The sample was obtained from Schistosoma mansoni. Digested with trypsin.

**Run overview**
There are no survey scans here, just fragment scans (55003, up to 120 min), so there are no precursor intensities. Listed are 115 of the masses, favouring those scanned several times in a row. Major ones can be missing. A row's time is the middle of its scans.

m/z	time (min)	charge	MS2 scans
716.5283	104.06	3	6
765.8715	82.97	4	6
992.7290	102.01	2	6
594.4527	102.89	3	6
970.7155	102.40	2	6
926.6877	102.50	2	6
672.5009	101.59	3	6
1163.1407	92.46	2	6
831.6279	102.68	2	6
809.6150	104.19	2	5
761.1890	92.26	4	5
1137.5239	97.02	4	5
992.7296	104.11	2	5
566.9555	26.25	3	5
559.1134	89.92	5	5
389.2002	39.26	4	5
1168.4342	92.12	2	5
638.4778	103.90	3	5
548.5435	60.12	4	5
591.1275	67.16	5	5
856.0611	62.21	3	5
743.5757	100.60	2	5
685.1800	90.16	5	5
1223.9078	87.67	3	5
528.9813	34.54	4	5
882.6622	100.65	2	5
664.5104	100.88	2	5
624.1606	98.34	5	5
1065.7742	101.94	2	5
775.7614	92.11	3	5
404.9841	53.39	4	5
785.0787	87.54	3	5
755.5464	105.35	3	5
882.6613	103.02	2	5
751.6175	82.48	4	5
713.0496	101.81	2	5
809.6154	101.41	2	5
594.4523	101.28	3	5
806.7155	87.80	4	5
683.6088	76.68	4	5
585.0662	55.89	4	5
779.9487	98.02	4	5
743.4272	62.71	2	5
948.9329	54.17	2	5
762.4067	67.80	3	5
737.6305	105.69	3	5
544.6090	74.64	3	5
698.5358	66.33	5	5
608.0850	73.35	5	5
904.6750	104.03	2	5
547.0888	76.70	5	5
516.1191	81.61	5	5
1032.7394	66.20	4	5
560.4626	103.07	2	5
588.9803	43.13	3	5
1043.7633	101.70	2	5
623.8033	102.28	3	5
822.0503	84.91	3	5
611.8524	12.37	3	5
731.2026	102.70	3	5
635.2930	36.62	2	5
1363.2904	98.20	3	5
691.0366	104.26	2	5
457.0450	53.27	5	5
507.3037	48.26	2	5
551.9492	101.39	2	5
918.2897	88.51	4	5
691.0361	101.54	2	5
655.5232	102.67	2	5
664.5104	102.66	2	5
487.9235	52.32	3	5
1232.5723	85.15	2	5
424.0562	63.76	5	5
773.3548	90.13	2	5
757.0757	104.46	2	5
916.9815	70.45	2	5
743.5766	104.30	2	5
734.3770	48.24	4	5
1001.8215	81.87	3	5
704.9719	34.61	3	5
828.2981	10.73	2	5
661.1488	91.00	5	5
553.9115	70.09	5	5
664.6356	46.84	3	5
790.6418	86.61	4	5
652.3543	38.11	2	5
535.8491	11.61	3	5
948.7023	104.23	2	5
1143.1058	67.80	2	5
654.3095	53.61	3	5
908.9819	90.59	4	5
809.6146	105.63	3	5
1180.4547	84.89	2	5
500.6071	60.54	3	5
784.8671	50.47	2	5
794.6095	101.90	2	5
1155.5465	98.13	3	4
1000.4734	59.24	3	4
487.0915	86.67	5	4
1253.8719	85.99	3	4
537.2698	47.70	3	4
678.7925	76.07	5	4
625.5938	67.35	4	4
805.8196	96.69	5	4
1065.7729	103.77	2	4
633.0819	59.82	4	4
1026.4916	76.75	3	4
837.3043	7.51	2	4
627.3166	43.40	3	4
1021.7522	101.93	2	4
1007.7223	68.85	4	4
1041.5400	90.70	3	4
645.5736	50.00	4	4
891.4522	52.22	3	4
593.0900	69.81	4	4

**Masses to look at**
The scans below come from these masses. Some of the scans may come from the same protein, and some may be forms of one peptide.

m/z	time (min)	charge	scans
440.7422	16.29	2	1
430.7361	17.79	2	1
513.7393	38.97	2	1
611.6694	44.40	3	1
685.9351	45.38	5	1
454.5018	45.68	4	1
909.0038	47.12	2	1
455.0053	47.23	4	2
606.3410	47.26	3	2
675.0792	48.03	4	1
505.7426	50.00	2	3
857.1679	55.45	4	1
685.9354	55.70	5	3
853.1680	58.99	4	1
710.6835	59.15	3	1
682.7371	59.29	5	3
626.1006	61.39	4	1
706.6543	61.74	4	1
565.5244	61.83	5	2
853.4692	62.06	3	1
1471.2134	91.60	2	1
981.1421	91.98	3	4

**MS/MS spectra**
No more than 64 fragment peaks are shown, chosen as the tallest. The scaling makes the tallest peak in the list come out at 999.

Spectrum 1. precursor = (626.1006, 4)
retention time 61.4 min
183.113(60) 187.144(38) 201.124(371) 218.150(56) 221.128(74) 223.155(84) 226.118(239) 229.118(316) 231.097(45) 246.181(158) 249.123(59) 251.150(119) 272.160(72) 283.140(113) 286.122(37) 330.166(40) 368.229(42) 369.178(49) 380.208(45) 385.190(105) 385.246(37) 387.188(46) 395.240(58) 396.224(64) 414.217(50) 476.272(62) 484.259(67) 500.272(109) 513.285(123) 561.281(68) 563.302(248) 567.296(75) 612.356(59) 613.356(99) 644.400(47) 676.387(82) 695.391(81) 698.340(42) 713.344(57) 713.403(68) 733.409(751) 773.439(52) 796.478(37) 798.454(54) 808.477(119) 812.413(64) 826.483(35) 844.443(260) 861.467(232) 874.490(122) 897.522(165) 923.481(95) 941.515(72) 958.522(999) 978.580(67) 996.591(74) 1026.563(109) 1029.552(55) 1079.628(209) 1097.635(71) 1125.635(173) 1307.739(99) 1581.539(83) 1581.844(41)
Possible identities:
* VETGIIKPGMVVTFAPQGLSTEVK 99%
Peak annotations: 201.12 (a2+), 221.13 (int(TF-CO)), 226.12 (int(PQ)), 229.12 (b2+), 231.10 (int(ET)), 246.18 (y2+), 249.12 (int(TF)), 272.16 (int(TGI)), 283.14 (int(PQG)), 286.12 (int(PGM)), 330.17 (b3+), 369.18 (b4-H2O+), 385.19 (int(PGMV)), 385.25 (int(TGII)), 387.19 (b4+), 396.22 (int(PQGL)), 414.22 (int(KPGM)), 476.27 (y4+), 484.26 (int(PGMVV)), 500.27 (b5+), 563.30 (y5+), 613.36 (b6+), 676.39 (y6+), 733.41 (y7+), 844.44 (y8-NH3+), 861.47 (y8+), 958.52 (y9+), 1026.56 (b10+), 1029.55 (y10+), 1097.64 (a11+), 1125.64 (b11+), 1307.74 (b13-H2O+)
Likely interfering peptide: HLFYHADTNKDGLLTEAEIIAK [z=4] - 218.15 (y2+), 251.15 (b2+), 561.28 (b4+), 644.40 (y6+), 698.34 (b5+), 773.44 (y7+), 874.49 (y8+)

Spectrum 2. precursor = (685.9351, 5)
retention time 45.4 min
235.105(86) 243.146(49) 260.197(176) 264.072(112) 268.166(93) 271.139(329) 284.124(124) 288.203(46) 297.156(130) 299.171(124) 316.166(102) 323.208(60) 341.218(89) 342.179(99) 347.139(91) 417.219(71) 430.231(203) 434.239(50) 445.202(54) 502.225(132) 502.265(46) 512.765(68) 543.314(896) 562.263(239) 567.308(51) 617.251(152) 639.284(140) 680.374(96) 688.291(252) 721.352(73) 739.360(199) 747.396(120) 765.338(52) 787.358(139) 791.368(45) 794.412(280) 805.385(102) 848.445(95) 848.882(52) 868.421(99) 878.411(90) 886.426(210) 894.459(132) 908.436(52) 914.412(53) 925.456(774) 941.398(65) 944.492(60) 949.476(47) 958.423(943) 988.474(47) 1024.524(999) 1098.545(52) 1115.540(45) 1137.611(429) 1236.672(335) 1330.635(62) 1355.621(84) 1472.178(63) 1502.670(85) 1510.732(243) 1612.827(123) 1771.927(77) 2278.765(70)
Possible identities:
* GNVAGDSKNDPPKEAESFM[+15.9949]AQVIVMNHPGEIK 90%
Peak annotations: 243.15 (a3+), 260.20 (y2+), 271.14 (b3+), 284.12 (int(PGE)), 299.17 (int(AQV)), 323.21 (int(PPK)), 341.22 (int(QVI)), 342.18 (b4+), 347.14 (int(M[+15.9949]AQ)), 445.20 (int(DSKN)), 512.77 (y9++), 543.31 (y5+), 680.37 (y6+), 794.41 (y7+), 805.39 (b16++), 848.88 (b17++), 908.44 (y8-NH3+), 925.46 (y8+), 941.40 (b10-NH3+), 958.42 (b10+), 1024.52 (y9+), 1137.61 (y10+), 1236.67 (y11+)

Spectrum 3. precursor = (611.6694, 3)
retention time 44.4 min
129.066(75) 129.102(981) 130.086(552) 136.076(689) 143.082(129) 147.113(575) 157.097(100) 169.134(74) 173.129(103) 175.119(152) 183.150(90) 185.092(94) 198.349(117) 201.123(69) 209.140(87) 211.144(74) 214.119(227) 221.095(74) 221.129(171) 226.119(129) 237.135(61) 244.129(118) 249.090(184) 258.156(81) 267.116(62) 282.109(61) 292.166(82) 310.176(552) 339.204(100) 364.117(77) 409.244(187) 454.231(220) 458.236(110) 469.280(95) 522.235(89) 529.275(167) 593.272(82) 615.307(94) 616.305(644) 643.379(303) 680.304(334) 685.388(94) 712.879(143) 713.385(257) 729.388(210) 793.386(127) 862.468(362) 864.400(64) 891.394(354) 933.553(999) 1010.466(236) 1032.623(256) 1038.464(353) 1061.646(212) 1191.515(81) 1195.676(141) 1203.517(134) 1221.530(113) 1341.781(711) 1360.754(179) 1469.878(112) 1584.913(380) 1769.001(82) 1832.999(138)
Possible identities:
* M[+15.9949]TDKPLRIPLQDVYK 99%
Peak annotations: 129.10 (y1-H2O+), 130.09 (y1-NH3+), 136.08 (Imm-Y), 147.11 (y1+), 185.09 (b2-CH4SO+), 221.10 (a2+), 249.09 (b2+), 292.17 (y2-H2O+), 310.18 (y2+), 339.20 (int(PLQ)), 364.12 (b3+), 409.24 (y3+), 454.23 (int(PLQD)), 712.88 (b12++), 862.47 (y7+), 1341.78 (y11+), 1360.75 (b12-CH4SO+), 1469.88 (y12+), 1584.91 (y13+), 1833.00 (p+)
Likely interfering peptide: TFDREGQGFISAAEM[+15.9949]R [z=3] - 175.12 (y1+), 522.24 (y4+), 593.27 (y5+), 680.30 (y6+), 793.39 (y7+), 891.39 (b8+), 1038.46 (b9+)

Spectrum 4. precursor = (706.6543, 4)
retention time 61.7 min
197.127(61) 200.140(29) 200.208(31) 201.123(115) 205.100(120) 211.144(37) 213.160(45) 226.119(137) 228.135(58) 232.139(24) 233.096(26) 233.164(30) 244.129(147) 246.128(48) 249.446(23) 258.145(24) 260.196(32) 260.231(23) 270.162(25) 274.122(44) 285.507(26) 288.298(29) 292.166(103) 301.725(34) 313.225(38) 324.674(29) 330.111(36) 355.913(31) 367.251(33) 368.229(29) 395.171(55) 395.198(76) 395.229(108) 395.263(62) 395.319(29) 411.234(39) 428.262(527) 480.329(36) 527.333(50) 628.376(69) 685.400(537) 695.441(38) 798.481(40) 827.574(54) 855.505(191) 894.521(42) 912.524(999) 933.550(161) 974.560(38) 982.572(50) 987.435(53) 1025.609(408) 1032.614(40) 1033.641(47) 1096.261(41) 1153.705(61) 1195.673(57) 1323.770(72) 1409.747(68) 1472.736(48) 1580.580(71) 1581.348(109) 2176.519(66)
Possible identities:
* MTDKPLRIPLQDVYKIGGIGTVPVGR 90%
Peak annotations: 197.13 (int(VP)), 201.12 (int(TV)), 205.10 (a2+), 211.14 (int(PL)), 228.14 (int(IGG)), 232.14 (y2+), 233.10 (b2+), 244.13 (int(DK)), 258.15 (int(GTV)), 292.17 (int(YK)), 330.11 (b3-H2O+), 411.23 (y4-NH3+), 428.26 (y4+), 480.33 (int(PLRI)), 527.33 (y5+), 628.38 (y6+), 685.40 (y7+), 798.48 (y8+), 855.51 (y9+), 894.52 (y10-H2O+), 912.52 (y10+), 982.57 (y19-H2O++), 1025.61 (y11+), 1153.71 (y12+)

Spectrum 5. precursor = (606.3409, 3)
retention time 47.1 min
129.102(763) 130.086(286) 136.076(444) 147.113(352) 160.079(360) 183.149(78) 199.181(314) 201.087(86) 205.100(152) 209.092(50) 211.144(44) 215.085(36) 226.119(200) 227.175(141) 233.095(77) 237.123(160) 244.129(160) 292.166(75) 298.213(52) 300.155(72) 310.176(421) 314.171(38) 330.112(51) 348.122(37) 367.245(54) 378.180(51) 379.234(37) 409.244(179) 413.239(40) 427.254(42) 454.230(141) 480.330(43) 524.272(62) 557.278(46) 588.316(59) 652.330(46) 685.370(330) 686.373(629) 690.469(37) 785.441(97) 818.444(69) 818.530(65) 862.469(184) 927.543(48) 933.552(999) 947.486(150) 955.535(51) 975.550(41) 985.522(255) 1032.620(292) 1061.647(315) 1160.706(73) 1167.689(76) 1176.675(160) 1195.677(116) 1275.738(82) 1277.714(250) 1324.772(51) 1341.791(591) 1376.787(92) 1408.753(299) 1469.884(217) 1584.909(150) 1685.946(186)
Compared with scan 3, this peptide measures about 15.99 Da lighter. Shared peaks include that scan's y1+, y2+, y3+, y7+, y11+, y12+ and y13+.
Possible identities:
* MTDKPLRIPLQDVYK 99%
Peak annotations: 129.10 (y1-H2O+), 130.09 (y1-NH3+), 136.08 (Imm-Y), 147.11 (y1+), 205.10 (a2+), 215.09 (b2-H2O+), 233.10 (b2+), 292.17 (y2-H2O+), 310.18 (y2+), 330.11 (b3-H2O+), 348.12 (b3+), 367.25 (int(PLR)), 409.24 (y3+), 454.23 (int(PLQD)), 480.33 (int(PLRI)), 524.27 (y4+), 652.33 (y5+), 690.47 (int(PLRIPL)), 862.47 (y7+), 927.54 (a8+), 955.54 (b8+), 975.55 (y8+), 1324.77 (y11-NH3+), 1341.79 (y11+), 1408.75 (b12+), 1469.88 (y12+), 1584.91 (y13+), 1685.95 (y14+)

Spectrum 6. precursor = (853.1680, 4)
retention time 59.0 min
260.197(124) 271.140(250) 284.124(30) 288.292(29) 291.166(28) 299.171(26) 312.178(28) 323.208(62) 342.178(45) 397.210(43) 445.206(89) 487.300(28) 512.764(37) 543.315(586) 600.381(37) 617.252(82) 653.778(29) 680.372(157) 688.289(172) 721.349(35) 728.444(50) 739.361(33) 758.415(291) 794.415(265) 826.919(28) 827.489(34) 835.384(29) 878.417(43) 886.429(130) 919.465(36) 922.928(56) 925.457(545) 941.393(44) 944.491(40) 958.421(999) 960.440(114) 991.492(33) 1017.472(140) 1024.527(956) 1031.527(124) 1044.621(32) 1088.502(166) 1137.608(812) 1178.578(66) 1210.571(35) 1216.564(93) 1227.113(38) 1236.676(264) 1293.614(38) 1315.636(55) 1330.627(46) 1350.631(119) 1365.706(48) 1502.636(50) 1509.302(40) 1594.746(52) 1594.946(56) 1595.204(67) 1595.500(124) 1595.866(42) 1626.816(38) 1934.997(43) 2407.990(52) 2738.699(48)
Against scan 2, this peptide measures about 16.00 Da lighter. Shared peaks include scan 2's y5+, y6+, y7+, y8+, y9+, y9++, y10+ and y11+.
Possible identities:
* GNVAGDSKNDPPKEAESFMAQVIVMNHPGEIK 90%
Peak annotations: 260.20 (y2+), 271.14 (b3+), 284.12 (int(PGE)), 299.17 (int(AQV)), 323.21 (int(PPK)), 342.18 (b4+), 397.21 (int(PGEI)), 445.21 (int(DSKN)), 512.76 (y9++), 543.32 (y5+), 680.37 (y6+), 794.42 (y7+), 925.46 (y8+), 941.39 (b10-NH3+), 958.42 (b10+), 1024.53 (y9+), 1137.61 (y10+), 1236.68 (y11+)

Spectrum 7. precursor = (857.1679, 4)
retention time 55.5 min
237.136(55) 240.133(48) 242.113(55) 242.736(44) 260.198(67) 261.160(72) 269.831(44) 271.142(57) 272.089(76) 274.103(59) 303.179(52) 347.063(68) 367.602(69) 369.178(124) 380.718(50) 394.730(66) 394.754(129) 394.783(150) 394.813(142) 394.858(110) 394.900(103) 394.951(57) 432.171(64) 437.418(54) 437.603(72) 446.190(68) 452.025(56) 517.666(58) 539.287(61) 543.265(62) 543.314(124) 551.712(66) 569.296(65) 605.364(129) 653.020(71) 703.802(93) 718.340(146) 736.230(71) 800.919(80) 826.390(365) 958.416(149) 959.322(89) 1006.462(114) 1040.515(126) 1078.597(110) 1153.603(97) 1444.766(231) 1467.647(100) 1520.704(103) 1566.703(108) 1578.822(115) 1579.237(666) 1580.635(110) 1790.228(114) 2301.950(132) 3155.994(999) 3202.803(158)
The same neutral mass as scan 2, at another charge, but 10 min later. A modification may sit on another residue here, which would move the fragments between the two sites. Recurring here: that scan's b3+, b10+, y2+ and y5+.
Possible identities:
* GNVAGDSKNDPPKEAESFMAQVIVM[+15.9949]NHPGEIK 60%
Peak annotations: 260.20 (y2+), 271.14 (b3+), 543.31 (y5+), 958.42 (b10+), 1040.52 (y9+), 1153.60 (y10+)

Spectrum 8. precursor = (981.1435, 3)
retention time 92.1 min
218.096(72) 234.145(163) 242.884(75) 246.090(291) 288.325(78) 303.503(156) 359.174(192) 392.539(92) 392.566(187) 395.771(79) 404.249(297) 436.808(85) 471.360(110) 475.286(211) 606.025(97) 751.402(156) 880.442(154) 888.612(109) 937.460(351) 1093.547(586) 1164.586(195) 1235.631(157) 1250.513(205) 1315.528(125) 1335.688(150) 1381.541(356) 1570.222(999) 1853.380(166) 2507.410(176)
Possible identities:
* NMITGTSQADC[+57.0215]AMLIVAAGVGEFEAGISK 90%
Peak annotations: 218.10 (a2+), 234.15 (y2+), 246.09 (b2+), 359.17 (b3+), 404.25 (y4+), 475.29 (y5+), 751.40 (y7+), 880.44 (y8+), 937.46 (y9+), 1093.55 (y11+), 1164.59 (y12+), 1235.63 (y13+), 1250.51 (b12+), 1381.54 (b13+)

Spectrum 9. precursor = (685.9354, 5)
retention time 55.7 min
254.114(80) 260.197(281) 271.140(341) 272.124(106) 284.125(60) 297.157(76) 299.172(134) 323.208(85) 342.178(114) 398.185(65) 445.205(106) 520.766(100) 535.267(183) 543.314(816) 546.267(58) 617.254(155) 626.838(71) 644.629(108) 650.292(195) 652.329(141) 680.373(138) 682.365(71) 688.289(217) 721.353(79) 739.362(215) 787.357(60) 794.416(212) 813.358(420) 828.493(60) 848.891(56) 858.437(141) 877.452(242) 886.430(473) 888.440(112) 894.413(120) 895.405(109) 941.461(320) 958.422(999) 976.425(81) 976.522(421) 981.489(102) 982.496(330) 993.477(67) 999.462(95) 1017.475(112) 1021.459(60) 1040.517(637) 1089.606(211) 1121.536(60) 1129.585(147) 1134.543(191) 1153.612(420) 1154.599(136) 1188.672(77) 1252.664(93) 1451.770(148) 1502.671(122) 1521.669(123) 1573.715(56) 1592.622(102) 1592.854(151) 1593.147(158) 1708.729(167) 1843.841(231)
The same precursor as scan 2, but 10 min later. A modification may sit on another residue here, which would move the fragments between the two sites. The peaks in common include that scan's b3+, b4+, b10+, b17++, y2+, y5+, y6+ and y7+.
Possible identities:
* GNVAGDSKNDPPKEAESFMAQVIVM[+15.9949]NHPGEIK 90%
Peak annotations: 254.11 (b3-NH3+), 260.20 (y2+), 271.14 (b3+), 284.13 (int(PGE)), 299.17 (int(AQV)), 323.21 (int(PPK)), 342.18 (b4+), 445.21 (int(DSKN)), 520.77 (y9++), 543.31 (y5+), 626.84 (y11++), 652.33 (int(PPKEAE)), 680.37 (y6+), 682.37 (y12-NH3++), 794.42 (y7+), 848.89 (b17++), 877.45 (y8-CH4SO+), 941.46 (y8+), 958.42 (b10+), 976.52 (y9-CH4SO+), 1040.52 (y9+), 1089.61 (y10-CH4SO+), 1153.61 (y10+), 1188.67 (y11-CH4SO+), 1252.66 (y11+), 1451.77 (y13+), 1843.84 (b18+)

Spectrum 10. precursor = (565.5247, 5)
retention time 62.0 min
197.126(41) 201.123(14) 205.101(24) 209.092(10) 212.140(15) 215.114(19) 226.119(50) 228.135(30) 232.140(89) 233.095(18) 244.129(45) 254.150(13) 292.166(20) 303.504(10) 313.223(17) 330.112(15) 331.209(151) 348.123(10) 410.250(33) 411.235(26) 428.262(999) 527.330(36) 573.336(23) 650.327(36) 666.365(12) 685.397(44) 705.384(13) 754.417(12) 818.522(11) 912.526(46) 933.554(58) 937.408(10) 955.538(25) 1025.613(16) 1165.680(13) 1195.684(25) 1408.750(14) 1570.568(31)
Same neutral mass as scan 4, at another charge and at about the same time. Shared peaks include scan 4's b2+, y2+, y4+, y5+, y7+, y10+ and y11+.
Possible identities:
* MTDKPLRIPLQDVYKIGGIGTVPVGR 99%
Peak annotations: 201.12 (int(TV)), 205.10 (a2+), 215.11 (y2-NH3+), 228.14 (int(IGG)), 232.14 (y2+), 233.10 (b2+), 244.13 (int(DK)), 254.15 (int(PVG)), 292.17 (int(YK)), 330.11 (b3-H2O+), 331.21 (y3+), 348.12 (b3+), 410.25 (y4-H2O+), 411.24 (y4-NH3+), 428.26 (y4+), 527.33 (y5+), 685.40 (y7+), 754.42 (b13++), 912.53 (y10+), 955.54 (b8+), 1025.61 (y11+), 1165.68 (b10+), 1408.75 (b12+)

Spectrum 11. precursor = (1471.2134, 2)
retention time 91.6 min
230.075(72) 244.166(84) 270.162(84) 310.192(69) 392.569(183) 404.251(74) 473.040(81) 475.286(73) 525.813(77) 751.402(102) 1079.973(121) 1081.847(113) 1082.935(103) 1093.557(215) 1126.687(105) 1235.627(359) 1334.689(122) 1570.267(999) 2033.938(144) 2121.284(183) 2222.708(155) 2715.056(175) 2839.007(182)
The same neutral mass as scan 8, in a different charge state. Shared peaks include that scan's y4+, y5+, y7+, y11+ and y13+.
Possible identities:
* NMITGTSQADC[+57.0215]AMLIVAAGVGEFEAGISK 60%
Peak annotations: 404.25 (y4+), 475.29 (y5+), 751.40 (y7+), 1093.56 (y11+), 1235.63 (y13+), 1334.69 (y14+)

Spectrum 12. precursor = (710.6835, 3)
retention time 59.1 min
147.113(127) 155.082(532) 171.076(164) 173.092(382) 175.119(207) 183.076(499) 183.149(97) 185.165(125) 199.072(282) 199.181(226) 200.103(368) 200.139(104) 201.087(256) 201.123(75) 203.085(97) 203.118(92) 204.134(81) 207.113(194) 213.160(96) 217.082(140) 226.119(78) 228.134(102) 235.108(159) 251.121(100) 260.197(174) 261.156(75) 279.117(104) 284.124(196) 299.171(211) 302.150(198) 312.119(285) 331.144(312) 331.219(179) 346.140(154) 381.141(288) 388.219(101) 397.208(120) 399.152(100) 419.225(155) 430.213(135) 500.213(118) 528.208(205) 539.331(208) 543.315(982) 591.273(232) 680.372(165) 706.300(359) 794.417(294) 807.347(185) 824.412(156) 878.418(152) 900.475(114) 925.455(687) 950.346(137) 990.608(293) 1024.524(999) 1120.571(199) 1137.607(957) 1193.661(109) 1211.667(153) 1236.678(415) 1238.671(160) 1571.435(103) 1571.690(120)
Against scan 6, the neutral mass is about 1279.61 Da lighter. Shared peaks include scan 6's y2+, y5+, y6+, y7+, y8+, y9+, y10+ and y11+.
Possible identities:
* EAESFMAQVIVMNHPGEIK 99%
Peak annotations: 147.11 (y1+), 155.08 (int(PG)), 173.09 (a2+), 183.08 (b2-H2O+), 185.17 (int(VI-CO)), 199.07 (int(ES-H2O)), 200.10 (int(AQ)), 200.14 (int(QV-CO)), 201.09 (b2+), 203.09 (int(MA)), 207.11 (int(SF-CO)), 213.16 (int(VI)), 217.08 (int(ES)), 228.13 (int(QV)), 235.11 (int(SF)), 251.12 (int(FM-CO)), 260.20 (y2+), 279.12 (int(FM)), 284.12 (int(PGE)), 299.17 (int(AQV)), 312.12 (b3-H2O+), 331.14 (int(MAQ)), 397.21 (int(PGEI)), 399.15 (b4-H2O+), 430.21 (int(MAQV)), 543.32 (y5+), 680.37 (y6+), 794.42 (y7+), 925.46 (y8+), 1024.52 (y9+), 1137.61 (y10+), 1236.68 (y11+)

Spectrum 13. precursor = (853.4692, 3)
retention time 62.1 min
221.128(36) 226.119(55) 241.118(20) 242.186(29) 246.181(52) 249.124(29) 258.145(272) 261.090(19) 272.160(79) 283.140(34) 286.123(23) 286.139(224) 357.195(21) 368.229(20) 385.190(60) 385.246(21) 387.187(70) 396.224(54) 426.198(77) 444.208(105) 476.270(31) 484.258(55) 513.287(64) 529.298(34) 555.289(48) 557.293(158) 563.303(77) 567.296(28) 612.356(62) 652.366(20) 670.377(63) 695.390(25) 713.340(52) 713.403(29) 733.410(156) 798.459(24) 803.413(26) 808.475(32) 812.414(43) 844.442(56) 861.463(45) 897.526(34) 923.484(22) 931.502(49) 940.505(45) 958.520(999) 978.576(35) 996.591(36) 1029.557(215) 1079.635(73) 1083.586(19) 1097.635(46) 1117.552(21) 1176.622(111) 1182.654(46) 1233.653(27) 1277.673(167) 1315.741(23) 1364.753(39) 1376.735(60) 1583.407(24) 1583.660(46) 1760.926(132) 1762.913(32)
Compared with scan 1, this peptide measures about 57.01 Da heavier. Recurring here: scan 1's y2+, y4+, y5+, y7+, y8+, y9+ and y10+. Moved by the same mass: that scan's b2+ to 286.14, b3+ to 387.19, b4+ to 444.21, b5+ to 557.29, b6+ to 670.38.
Possible identities:
* [+57.0215]-VETGIIKPGMVVTFAPQGLSTEVK 75%
Peak annotations: 221.13 (int(TF-CO)), 226.12 (int(PQ)), 242.19 (int(IK)), 246.18 (y2+), 249.12 (int(TF)), 258.15 (a2+), 272.16 (int(TGI)), 283.14 (int(PQG)), 286.12 (int(PGM)), 286.14 (b2+), 385.19 (int(PGMV)), 385.25 (int(TGII)), 387.19 (b3+), 396.22 (int(PQGL)), 426.20 (b4-H2O+), 444.21 (b4+), 476.27 (y4+), 484.26 (int(PGMVV)), 529.30 (a5+), 557.29 (b5+), 563.30 (y5+), 652.37 (b6-H2O+), 670.38 (b6+), 733.41 (y7+), 844.44 (y8-NH3+), 861.46 (y8+), 940.51 (y9-H2O+), 958.52 (y9+), 1029.56 (y10+), 1083.59 (b10+), 1176.62 (y11+), 1182.65 (b11+), 1277.67 (y12+), 1364.75 (b13-H2O+), 1376.74 (y13+), 1760.93 (y17+)

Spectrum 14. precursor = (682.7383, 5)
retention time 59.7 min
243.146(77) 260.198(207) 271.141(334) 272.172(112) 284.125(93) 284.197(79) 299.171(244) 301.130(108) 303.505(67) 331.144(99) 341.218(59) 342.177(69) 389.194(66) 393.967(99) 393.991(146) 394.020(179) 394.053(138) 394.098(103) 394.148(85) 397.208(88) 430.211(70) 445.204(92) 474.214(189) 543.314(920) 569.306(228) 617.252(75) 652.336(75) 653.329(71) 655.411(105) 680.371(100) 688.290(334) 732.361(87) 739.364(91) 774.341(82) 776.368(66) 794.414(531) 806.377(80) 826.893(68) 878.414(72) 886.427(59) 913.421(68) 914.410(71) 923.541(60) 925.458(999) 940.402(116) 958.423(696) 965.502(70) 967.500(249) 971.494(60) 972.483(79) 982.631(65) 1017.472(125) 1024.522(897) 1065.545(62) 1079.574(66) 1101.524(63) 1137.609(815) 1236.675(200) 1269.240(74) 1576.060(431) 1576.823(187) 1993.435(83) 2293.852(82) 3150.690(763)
The same neutral mass as scan 6, in a different charge state. Shared peaks include scan 6's y2+, y5+, y6+, y7+, y8+, y9+, y10+ and y11+.
Possible identities:
* GNVAGDSKNDPPKEAESFMAQVIVMNHPGEIK 90%
Peak annotations: 243.15 (a3+), 260.20 (y2+), 271.14 (b3+), 284.13 (int(PGE)), 299.17 (int(AQV)), 331.14 (int(MAQ)), 341.22 (int(QVI)), 342.18 (b4+), 389.19 (y7-NH3++), 397.21 (int(PGEI)), 430.21 (int(MAQV)), 445.20 (int(DSKN)), 543.31 (y5+), 569.31 (y10++), 680.37 (y6+), 794.41 (y7+), 913.42 (b18-H2O++), 925.46 (y8+), 940.40 (b10-H2O+), 958.42 (b10+), 1024.52 (y9+), 1137.61 (y10+), 1236.68 (y11+)

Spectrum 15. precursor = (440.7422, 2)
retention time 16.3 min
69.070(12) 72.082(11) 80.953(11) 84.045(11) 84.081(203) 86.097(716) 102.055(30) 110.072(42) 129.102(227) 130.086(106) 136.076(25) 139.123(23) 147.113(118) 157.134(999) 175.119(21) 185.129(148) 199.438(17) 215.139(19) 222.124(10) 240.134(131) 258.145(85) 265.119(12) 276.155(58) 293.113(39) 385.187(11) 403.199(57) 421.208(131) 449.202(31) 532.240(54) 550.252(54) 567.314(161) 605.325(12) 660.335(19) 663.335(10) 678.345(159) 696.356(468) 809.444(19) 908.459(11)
Possible identities:
* AIEKYEK 99%
Peak annotations: 84.05 (Imm-E-H2O), 84.08 (Imm-K-NH3), 86.10 (Imm-L/I), 102.06 (Imm-E), 129.10 (y1-H2O+), 130.09 (y1-NH3+), 136.08 (Imm-Y), 147.11 (y1+), 157.13 (a2+), 185.13 (b2+), 258.15 (y2-H2O+), 265.12 (int(YE-CO)), 276.16 (y2+), 293.11 (int(YE)), 421.21 (y3-H2O+), 550.25 (int(EKYE)), 567.31 (y4+), 605.33 (b5+), 678.35 (y5-H2O+), 696.36 (y5+), 809.44 (y6+)

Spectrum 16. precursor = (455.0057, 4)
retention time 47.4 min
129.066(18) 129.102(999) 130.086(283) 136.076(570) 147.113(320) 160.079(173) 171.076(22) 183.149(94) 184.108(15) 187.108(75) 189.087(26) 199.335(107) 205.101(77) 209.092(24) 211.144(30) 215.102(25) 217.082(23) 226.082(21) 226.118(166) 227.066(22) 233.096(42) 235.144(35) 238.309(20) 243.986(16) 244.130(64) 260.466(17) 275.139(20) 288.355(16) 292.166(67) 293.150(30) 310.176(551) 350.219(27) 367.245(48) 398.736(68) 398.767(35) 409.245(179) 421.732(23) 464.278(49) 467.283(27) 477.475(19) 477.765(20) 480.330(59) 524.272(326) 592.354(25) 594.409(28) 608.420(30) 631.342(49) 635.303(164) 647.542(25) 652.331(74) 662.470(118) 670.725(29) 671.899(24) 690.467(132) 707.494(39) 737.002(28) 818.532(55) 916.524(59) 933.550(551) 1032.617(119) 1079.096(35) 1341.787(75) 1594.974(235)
The same neutral mass as scan 5, in a different charge state and at about the same time. Recurring here: scan 5's b2+, y1+, y2+, y3+, y4+, y5+ and y11+.
Possible identities:
* MTDKPLRIPLQDVYK 99%
Peak annotations: 129.10 (y1-H2O+), 130.09 (y1-NH3+), 136.08 (Imm-Y), 147.11 (y1+), 183.15 (int(PL-CO)), 187.11 (int(DV-CO)), 189.09 (int(TD-CO)), 205.10 (a2+), 211.14 (int(PL)), 215.10 (int(DV)), 217.08 (int(TD)), 233.10 (b2+), 244.13 (int(DK)), 292.17 (y2-H2O+), 293.15 (y2-NH3+), 310.18 (y2+), 367.25 (int(PLR)), 409.25 (y3+), 421.73 (b7++), 480.33 (int(PLRI)), 524.27 (y4+), 635.30 (y5-NH3+), 652.33 (y5+), 690.47 (int(PLRIPL)), 1341.79 (y11+)

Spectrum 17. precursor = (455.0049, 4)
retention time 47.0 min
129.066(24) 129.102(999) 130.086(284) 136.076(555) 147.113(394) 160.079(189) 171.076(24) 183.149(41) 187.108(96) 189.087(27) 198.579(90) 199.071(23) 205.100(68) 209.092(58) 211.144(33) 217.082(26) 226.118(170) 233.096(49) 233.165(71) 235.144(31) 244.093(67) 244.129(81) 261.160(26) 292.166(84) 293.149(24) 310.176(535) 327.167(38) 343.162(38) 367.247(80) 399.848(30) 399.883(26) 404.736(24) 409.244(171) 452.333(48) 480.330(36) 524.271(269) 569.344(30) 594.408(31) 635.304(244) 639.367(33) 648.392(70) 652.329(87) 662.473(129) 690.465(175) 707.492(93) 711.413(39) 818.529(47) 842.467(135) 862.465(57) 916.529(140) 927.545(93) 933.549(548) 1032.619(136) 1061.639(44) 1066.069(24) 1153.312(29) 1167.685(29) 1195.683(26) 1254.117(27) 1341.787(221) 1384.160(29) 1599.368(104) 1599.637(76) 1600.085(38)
Same precursor as scan 16 and at about the same time. Shared peaks include scan 16's b2+, y1+, y2+, y3+, y4+, y5+ and y11+.
Possible identities:
* MTDKPLRIPLQDVYK 99%
Peak annotations: 129.10 (y1-H2O+), 130.09 (y1-NH3+), 136.08 (Imm-Y), 147.11 (y1+), 183.15 (int(PL-CO)), 189.09 (int(TD-CO)), 199.07 (int(TD-H2O)), 205.10 (a2+), 211.14 (int(PL)), 217.08 (int(TD)), 233.10 (b2+), 244.09 (int(QD)), 244.13 (int(DK)), 292.17 (y2-H2O+), 293.15 (y2-NH3+), 310.18 (y2+), 343.16 (int(QDV)), 367.25 (int(PLR)), 409.24 (y3+), 480.33 (int(PLRI)), 524.27 (y4+), 635.30 (y5-NH3+), 652.33 (y5+), 690.47 (int(PLRIPL)), 862.47 (y7+), 1341.79 (y11+)

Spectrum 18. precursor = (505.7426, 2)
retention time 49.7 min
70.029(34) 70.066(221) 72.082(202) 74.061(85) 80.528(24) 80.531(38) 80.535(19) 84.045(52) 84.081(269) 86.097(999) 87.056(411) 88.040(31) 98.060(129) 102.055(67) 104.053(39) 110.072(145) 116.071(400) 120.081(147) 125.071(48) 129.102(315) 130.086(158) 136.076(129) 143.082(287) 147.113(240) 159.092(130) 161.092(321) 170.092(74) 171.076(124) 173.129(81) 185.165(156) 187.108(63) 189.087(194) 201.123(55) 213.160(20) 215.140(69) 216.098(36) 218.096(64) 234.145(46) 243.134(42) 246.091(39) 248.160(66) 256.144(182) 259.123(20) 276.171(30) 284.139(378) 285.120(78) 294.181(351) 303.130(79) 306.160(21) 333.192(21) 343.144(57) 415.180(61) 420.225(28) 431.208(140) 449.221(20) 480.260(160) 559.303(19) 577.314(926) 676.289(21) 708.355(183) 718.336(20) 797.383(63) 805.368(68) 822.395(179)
Possible identities:
* STNMPWFK 99%
Peak annotations: 70.07 (Imm-P), 74.06 (Imm-T), 84.08 (Imm-K-NH3), 87.06 (Imm-N), 104.05 (Imm-M), 120.08 (Imm-F), 129.10 (y1-H2O+), 130.09 (y1-NH3+), 147.11 (y1+), 159.09 (Imm-W), 161.09 (a2+), 171.08 (b2-H2O+), 189.09 (b2+), 276.17 (y2-H2O+), 285.12 (b3-H2O+), 294.18 (y2+), 303.13 (b3+), 343.14 (int(NMP)), 415.18 (int(MPW)), 431.21 (int(PWF)), 480.26 (y3+), 559.30 (y4-H2O+), 577.31 (y4+), 708.36 (y5+), 805.37 (y6-NH3+), 822.40 (y6+)

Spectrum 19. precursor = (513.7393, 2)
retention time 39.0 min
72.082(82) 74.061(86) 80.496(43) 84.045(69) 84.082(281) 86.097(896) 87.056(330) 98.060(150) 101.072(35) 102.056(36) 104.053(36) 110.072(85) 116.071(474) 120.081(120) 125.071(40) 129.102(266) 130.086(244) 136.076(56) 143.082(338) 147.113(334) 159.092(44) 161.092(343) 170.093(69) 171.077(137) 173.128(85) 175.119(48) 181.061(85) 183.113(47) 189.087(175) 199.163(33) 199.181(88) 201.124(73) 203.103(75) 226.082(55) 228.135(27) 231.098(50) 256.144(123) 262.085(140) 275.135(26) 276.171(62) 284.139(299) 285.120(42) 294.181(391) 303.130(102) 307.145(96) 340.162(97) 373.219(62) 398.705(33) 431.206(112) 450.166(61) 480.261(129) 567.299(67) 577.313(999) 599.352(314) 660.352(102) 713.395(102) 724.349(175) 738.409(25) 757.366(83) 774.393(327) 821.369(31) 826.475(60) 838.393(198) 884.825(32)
Against scan 18, the neutral mass is about 15.99 Da heavier. The peaks in common include that scan's b2+, b3+, y1+, y2+, y3+ and y4+. Moved by the same mass: scan 18's y5+ to 724.35, y6+ to 838.39.
Possible identities:
* STNM[+15.9949]PWFK 99%
Peak annotations: 74.06 (Imm-T), 84.08 (Imm-K-NH3), 87.06 (Imm-N), 104.05 (Imm-M), 120.08 (Imm-F), 129.10 (y1-H2O+), 130.09 (y1-NH3+), 147.11 (y1+), 159.09 (Imm-W), 161.09 (a2+), 171.08 (b2-H2O+), 189.09 (b2+), 275.14 (a3+), 276.17 (y2-H2O+), 285.12 (b3-H2O+), 294.18 (y2+), 303.13 (b3+), 431.21 (int(PWF)), 450.17 (b4+), 480.26 (y3+), 577.31 (y4+), 660.35 (y5-CH4SO+), 724.35 (y5+), 774.39 (y6-CH4SO+), 821.37 (y6-NH3+), 838.39 (y6+)

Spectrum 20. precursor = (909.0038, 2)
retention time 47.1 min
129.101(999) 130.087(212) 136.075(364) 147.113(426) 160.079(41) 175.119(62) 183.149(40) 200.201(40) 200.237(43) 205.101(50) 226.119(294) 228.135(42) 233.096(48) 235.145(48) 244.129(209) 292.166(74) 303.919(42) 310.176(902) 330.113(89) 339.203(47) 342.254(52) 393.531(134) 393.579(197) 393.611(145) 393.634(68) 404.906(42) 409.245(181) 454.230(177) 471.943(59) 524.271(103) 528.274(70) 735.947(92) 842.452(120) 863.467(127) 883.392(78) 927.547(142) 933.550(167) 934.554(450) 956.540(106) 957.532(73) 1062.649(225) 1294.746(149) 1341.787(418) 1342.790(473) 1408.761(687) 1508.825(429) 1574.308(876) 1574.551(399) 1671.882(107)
The same neutral mass as scan 16, in a different charge state and at about the same time. The peaks in common include scan 16's b2+, y1+, y2+, y3+, y4+ and y11+.
Possible identities:
* MTDKPLRIPLQDVYK 99%
Peak annotations: 129.10 (y1-H2O+), 130.09 (y1-NH3+), 136.08 (Imm-Y), 147.11 (y1+), 205.10 (a2+), 233.10 (b2+), 292.17 (y2-H2O+), 310.18 (y2+), 330.11 (b3-H2O+), 339.20 (int(PLQ)), 409.25 (y3+), 454.23 (int(PLQD)), 524.27 (y4+), 842.45 (b7+), 957.53 (y8-H2O+), 1341.79 (y11+), 1342.79 (y11+ isotope), 1408.76 (b12+)

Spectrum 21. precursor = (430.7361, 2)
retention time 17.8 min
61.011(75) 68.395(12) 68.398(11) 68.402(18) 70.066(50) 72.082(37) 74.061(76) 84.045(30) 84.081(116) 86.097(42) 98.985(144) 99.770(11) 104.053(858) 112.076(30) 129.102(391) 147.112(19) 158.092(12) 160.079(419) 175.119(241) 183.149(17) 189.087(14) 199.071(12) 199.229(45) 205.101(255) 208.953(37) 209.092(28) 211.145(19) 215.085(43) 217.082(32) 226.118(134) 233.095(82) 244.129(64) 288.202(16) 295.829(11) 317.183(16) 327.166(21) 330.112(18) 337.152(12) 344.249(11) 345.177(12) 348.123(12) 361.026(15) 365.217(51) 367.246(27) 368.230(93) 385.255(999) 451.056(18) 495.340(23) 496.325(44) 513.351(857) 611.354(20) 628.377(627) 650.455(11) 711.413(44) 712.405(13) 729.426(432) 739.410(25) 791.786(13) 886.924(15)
Against scan 5, this peptide measures about 956.54 Da lighter. Recurring here: that scan's b2+ and b3+. Shifted by that mass: scan 5's y11+ to 385.26 (y3+ here), y12+ to 513.35 (y4+ here), y13+ to 628.38 (y5+ here).
Possible identities:
* MTDKPLR 99%
Peak annotations: 70.07 (Imm-P), 74.06 (Imm-T), 84.08 (Imm-K-NH3), 86.10 (Imm-L/I), 104.05 (Imm-M), 158.09 (y1-NH3+), 175.12 (y1+), 183.15 (int(PL-CO)), 189.09 (int(TD-CO)), 199.07 (int(TD-H2O)), 205.10 (a2+), 211.15 (int(PL)), 215.09 (b2-H2O+), 217.08 (int(TD)), 233.10 (b2+), 244.13 (int(DK)), 288.20 (y2+), 327.17 (int(TDK-H2O)), 330.11 (b3-H2O+), 345.18 (int(TDK)), 348.12 (b3+), 365.22 (y6++), 367.25 (y3-H2O+), 368.23 (y3-NH3+), 385.26 (y3+), 495.34 (y4-H2O+), 496.33 (y4-NH3+), 513.35 (y4+), 611.35 (y5-NH3+), 628.38 (y5+), 711.41 (y6-H2O+), 712.41 (y6-NH3+), 729.43 (y6+)

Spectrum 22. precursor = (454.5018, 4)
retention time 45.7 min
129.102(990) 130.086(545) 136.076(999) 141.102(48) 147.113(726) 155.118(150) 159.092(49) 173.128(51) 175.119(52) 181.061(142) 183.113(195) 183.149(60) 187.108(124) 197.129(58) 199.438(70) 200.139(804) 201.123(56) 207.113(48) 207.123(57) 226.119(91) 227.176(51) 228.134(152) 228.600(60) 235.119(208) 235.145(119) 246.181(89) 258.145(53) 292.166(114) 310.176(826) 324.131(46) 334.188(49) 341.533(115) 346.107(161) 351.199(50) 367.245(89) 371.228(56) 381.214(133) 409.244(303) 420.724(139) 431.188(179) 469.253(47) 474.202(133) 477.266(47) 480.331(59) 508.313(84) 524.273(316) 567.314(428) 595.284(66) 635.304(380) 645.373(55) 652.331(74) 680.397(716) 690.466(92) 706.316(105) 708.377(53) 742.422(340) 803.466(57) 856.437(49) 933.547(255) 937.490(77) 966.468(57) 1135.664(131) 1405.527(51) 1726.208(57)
Possible identities:
* M[+15.9949]TD[-18.0106]KPLRIPLQDVYK 50%
* M[+15.9949]T[-18.0106]DKPLRIPLQDVYK 40%
The doubt is over which residue is modified.
Peak annotations (first sequence): 129.10 (y1-H2O+), 130.09 (y1-NH3+), 136.08 (Imm-Y), 147.11 (y1+), 228.60 (b4-H2O++), 292.17 (y2-H2O+), 310.18 (y2+), 346.11 (b3+), 367.25 (int(PLR)), 409.24 (y3+), 420.72 (b7++), 474.20 (b4+), 477.27 (b8++), 480.33 (int(PLRI)), 524.27 (y4+), 635.30 (y5-NH3+), 652.33 (y5+), 690.47 (int(PLRIPL))

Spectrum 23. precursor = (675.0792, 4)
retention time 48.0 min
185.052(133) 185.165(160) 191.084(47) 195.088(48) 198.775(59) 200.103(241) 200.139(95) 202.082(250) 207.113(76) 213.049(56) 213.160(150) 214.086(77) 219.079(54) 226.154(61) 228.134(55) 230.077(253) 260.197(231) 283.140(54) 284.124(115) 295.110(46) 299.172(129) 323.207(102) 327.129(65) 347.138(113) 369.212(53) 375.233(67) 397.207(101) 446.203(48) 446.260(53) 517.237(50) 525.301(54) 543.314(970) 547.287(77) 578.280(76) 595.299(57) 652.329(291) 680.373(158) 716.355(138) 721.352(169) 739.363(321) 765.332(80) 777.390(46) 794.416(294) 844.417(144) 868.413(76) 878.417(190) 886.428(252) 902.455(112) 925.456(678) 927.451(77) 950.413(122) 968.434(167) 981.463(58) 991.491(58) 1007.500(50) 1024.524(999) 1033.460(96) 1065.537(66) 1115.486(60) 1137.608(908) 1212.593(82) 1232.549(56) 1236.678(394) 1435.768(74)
Relative to scan 2, the neutral mass is about 728.35 Da lighter. The peaks in common include scan 2's y2+, y5+, y6+, y7+, y8+, y9+, y10+ and y11+. Shifted by that mass: scan 2's b10+ to 230.08 (b2+ here).
Possible identities:
* NDPPKEAESFM[+15.9949]AQVIVMNHPGEIK 99%
Peak annotations: 185.17 (int(VI-CO)), 191.08 (int(M[+15.9949]A-CO)), 200.10 (int(AQ)), 200.14 (int(QV-CO)), 202.08 (a2+), 213.05 (b2-NH3+), 213.16 (int(VI)), 219.08 (int(M[+15.9949]A)), 226.15 (int(PK)), 228.13 (int(QV)), 230.08 (b2+), 260.20 (y2+), 284.12 (int(PGE)), 295.11 (int(FM[+15.9949])), 299.17 (int(AQV)), 323.21 (int(PPK)), 327.13 (b3+), 347.14 (int(M[+15.9949]AQ)), 397.21 (int(PGEI)), 446.20 (int(M[+15.9949]AQV)), 446.26 (y4+), 525.30 (y5-H2O+), 543.31 (y5+), 652.33 (int(PPKEAE)), 680.37 (y6+), 777.39 (y7-NH3+), 794.42 (y7+), 878.42 (b16-NH3++), 925.46 (y8+), 950.41 (b9-H2O+), 968.43 (b9+), 1007.50 (y9-NH3+), 1024.52 (y9+), 1137.61 (y10+), 1236.68 (y11+), 1435.77 (y13+)

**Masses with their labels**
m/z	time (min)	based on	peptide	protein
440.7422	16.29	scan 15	AIEKYEK	Elongation factor 1-alpha (G4VAD2)
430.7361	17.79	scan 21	MTDKPLR	Elongation factor 1-alpha (G4VAD2)
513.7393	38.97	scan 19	STNM[+15.9949]PWFK	Elongation factor 1-alpha (G4VAD2)
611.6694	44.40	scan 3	M[+15.9949]TDKPLRIPLQDVYK	Elongation factor 1-alpha (G4VAD2)
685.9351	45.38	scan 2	GNVAGDSKNDPPKEAESFM[+15.9949]AQVIVMNHPGEIK	Elongation factor 1-alpha (G4VAD2)
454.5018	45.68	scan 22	M[+15.9949]TD[-18.0106]KPLRIPLQDVYK (site uncertain)	Elongation factor 1-alpha (G4VAD2)
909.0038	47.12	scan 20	MTDKPLRIPLQDVYK	Elongation factor 1-alpha (G4VAD2)
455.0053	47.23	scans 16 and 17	MTDKPLRIPLQDVYK	Elongation factor 1-alpha (G4VAD2)
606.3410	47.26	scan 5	MTDKPLRIPLQDVYK	Elongation factor 1-alpha (G4VAD2)
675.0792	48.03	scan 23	NDPPKEAESFM[+15.9949]AQVIVMNHPGEIK	Elongation factor 1-alpha (G4VAD2)
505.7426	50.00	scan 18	STNMPWFK	Elongation factor 1-alpha (G4VAD2)
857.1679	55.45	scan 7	GNVAGDSKNDPPKEAESFMAQVIVM[+15.9949]NHPGEIK (uncertain)	Elongation factor 1-alpha (G4VAD2), if the peptide is right
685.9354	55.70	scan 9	GNVAGDSKNDPPKEAESFMAQVIVM[+15.9949]NHPGEIK	Elongation factor 1-alpha (G4VAD2)
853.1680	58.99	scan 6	GNVAGDSKNDPPKEAESFMAQVIVMNHPGEIK	Elongation factor 1-alpha (G4VAD2)
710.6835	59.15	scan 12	EAESFMAQVIVMNHPGEIK	Elongation factor 1-alpha (G4VAD2)
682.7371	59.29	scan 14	GNVAGDSKNDPPKEAESFMAQVIVMNHPGEIK	Elongation factor 1-alpha (G4VAD2)
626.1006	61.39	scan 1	VETGIIKPGMVVTFAPQGLSTEVK	Elongation factor 1-alpha (G4VAD2)
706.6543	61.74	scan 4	MTDKPLRIPLQDVYKIGGIGTVPVGR	Elongation factor 1-alpha (G4VAD2)
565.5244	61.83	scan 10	MTDKPLRIPLQDVYKIGGIGTVPVGR	Elongation factor 1-alpha (G4VAD2)
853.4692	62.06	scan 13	[+57.0215]-VETGIIKPGMVVTFAPQGLSTEVK (uncertain)	Elongation factor 1-alpha (G4VAD2), if the peptide is right
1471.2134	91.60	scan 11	NMITGTSQADC[+57.0215]AMLIVAAGVGEFEAGISK (uncertain)	Elongation factor 1-alpha (G4VAD2), if the peptide is right
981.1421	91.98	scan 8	NMITGTSQADC[+57.0215]AMLIVAAGVGEFEAGISK	Elongation factor 1-alpha (G4VAD2)

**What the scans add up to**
- Scans 1, 2, 3, 4, 5, 6, 8, 9, 10, 12, 14, 15, 16, 17, 18, 19, 20, 21, 22 and 23: 10 peptides of Elongation factor 1-alpha (G4VAD2). These scans cover residues 38-44, 101-129, 205-212, 245-294 and 327-358 of its 465 residues. Scans 7, 11 and 13 may belong here too.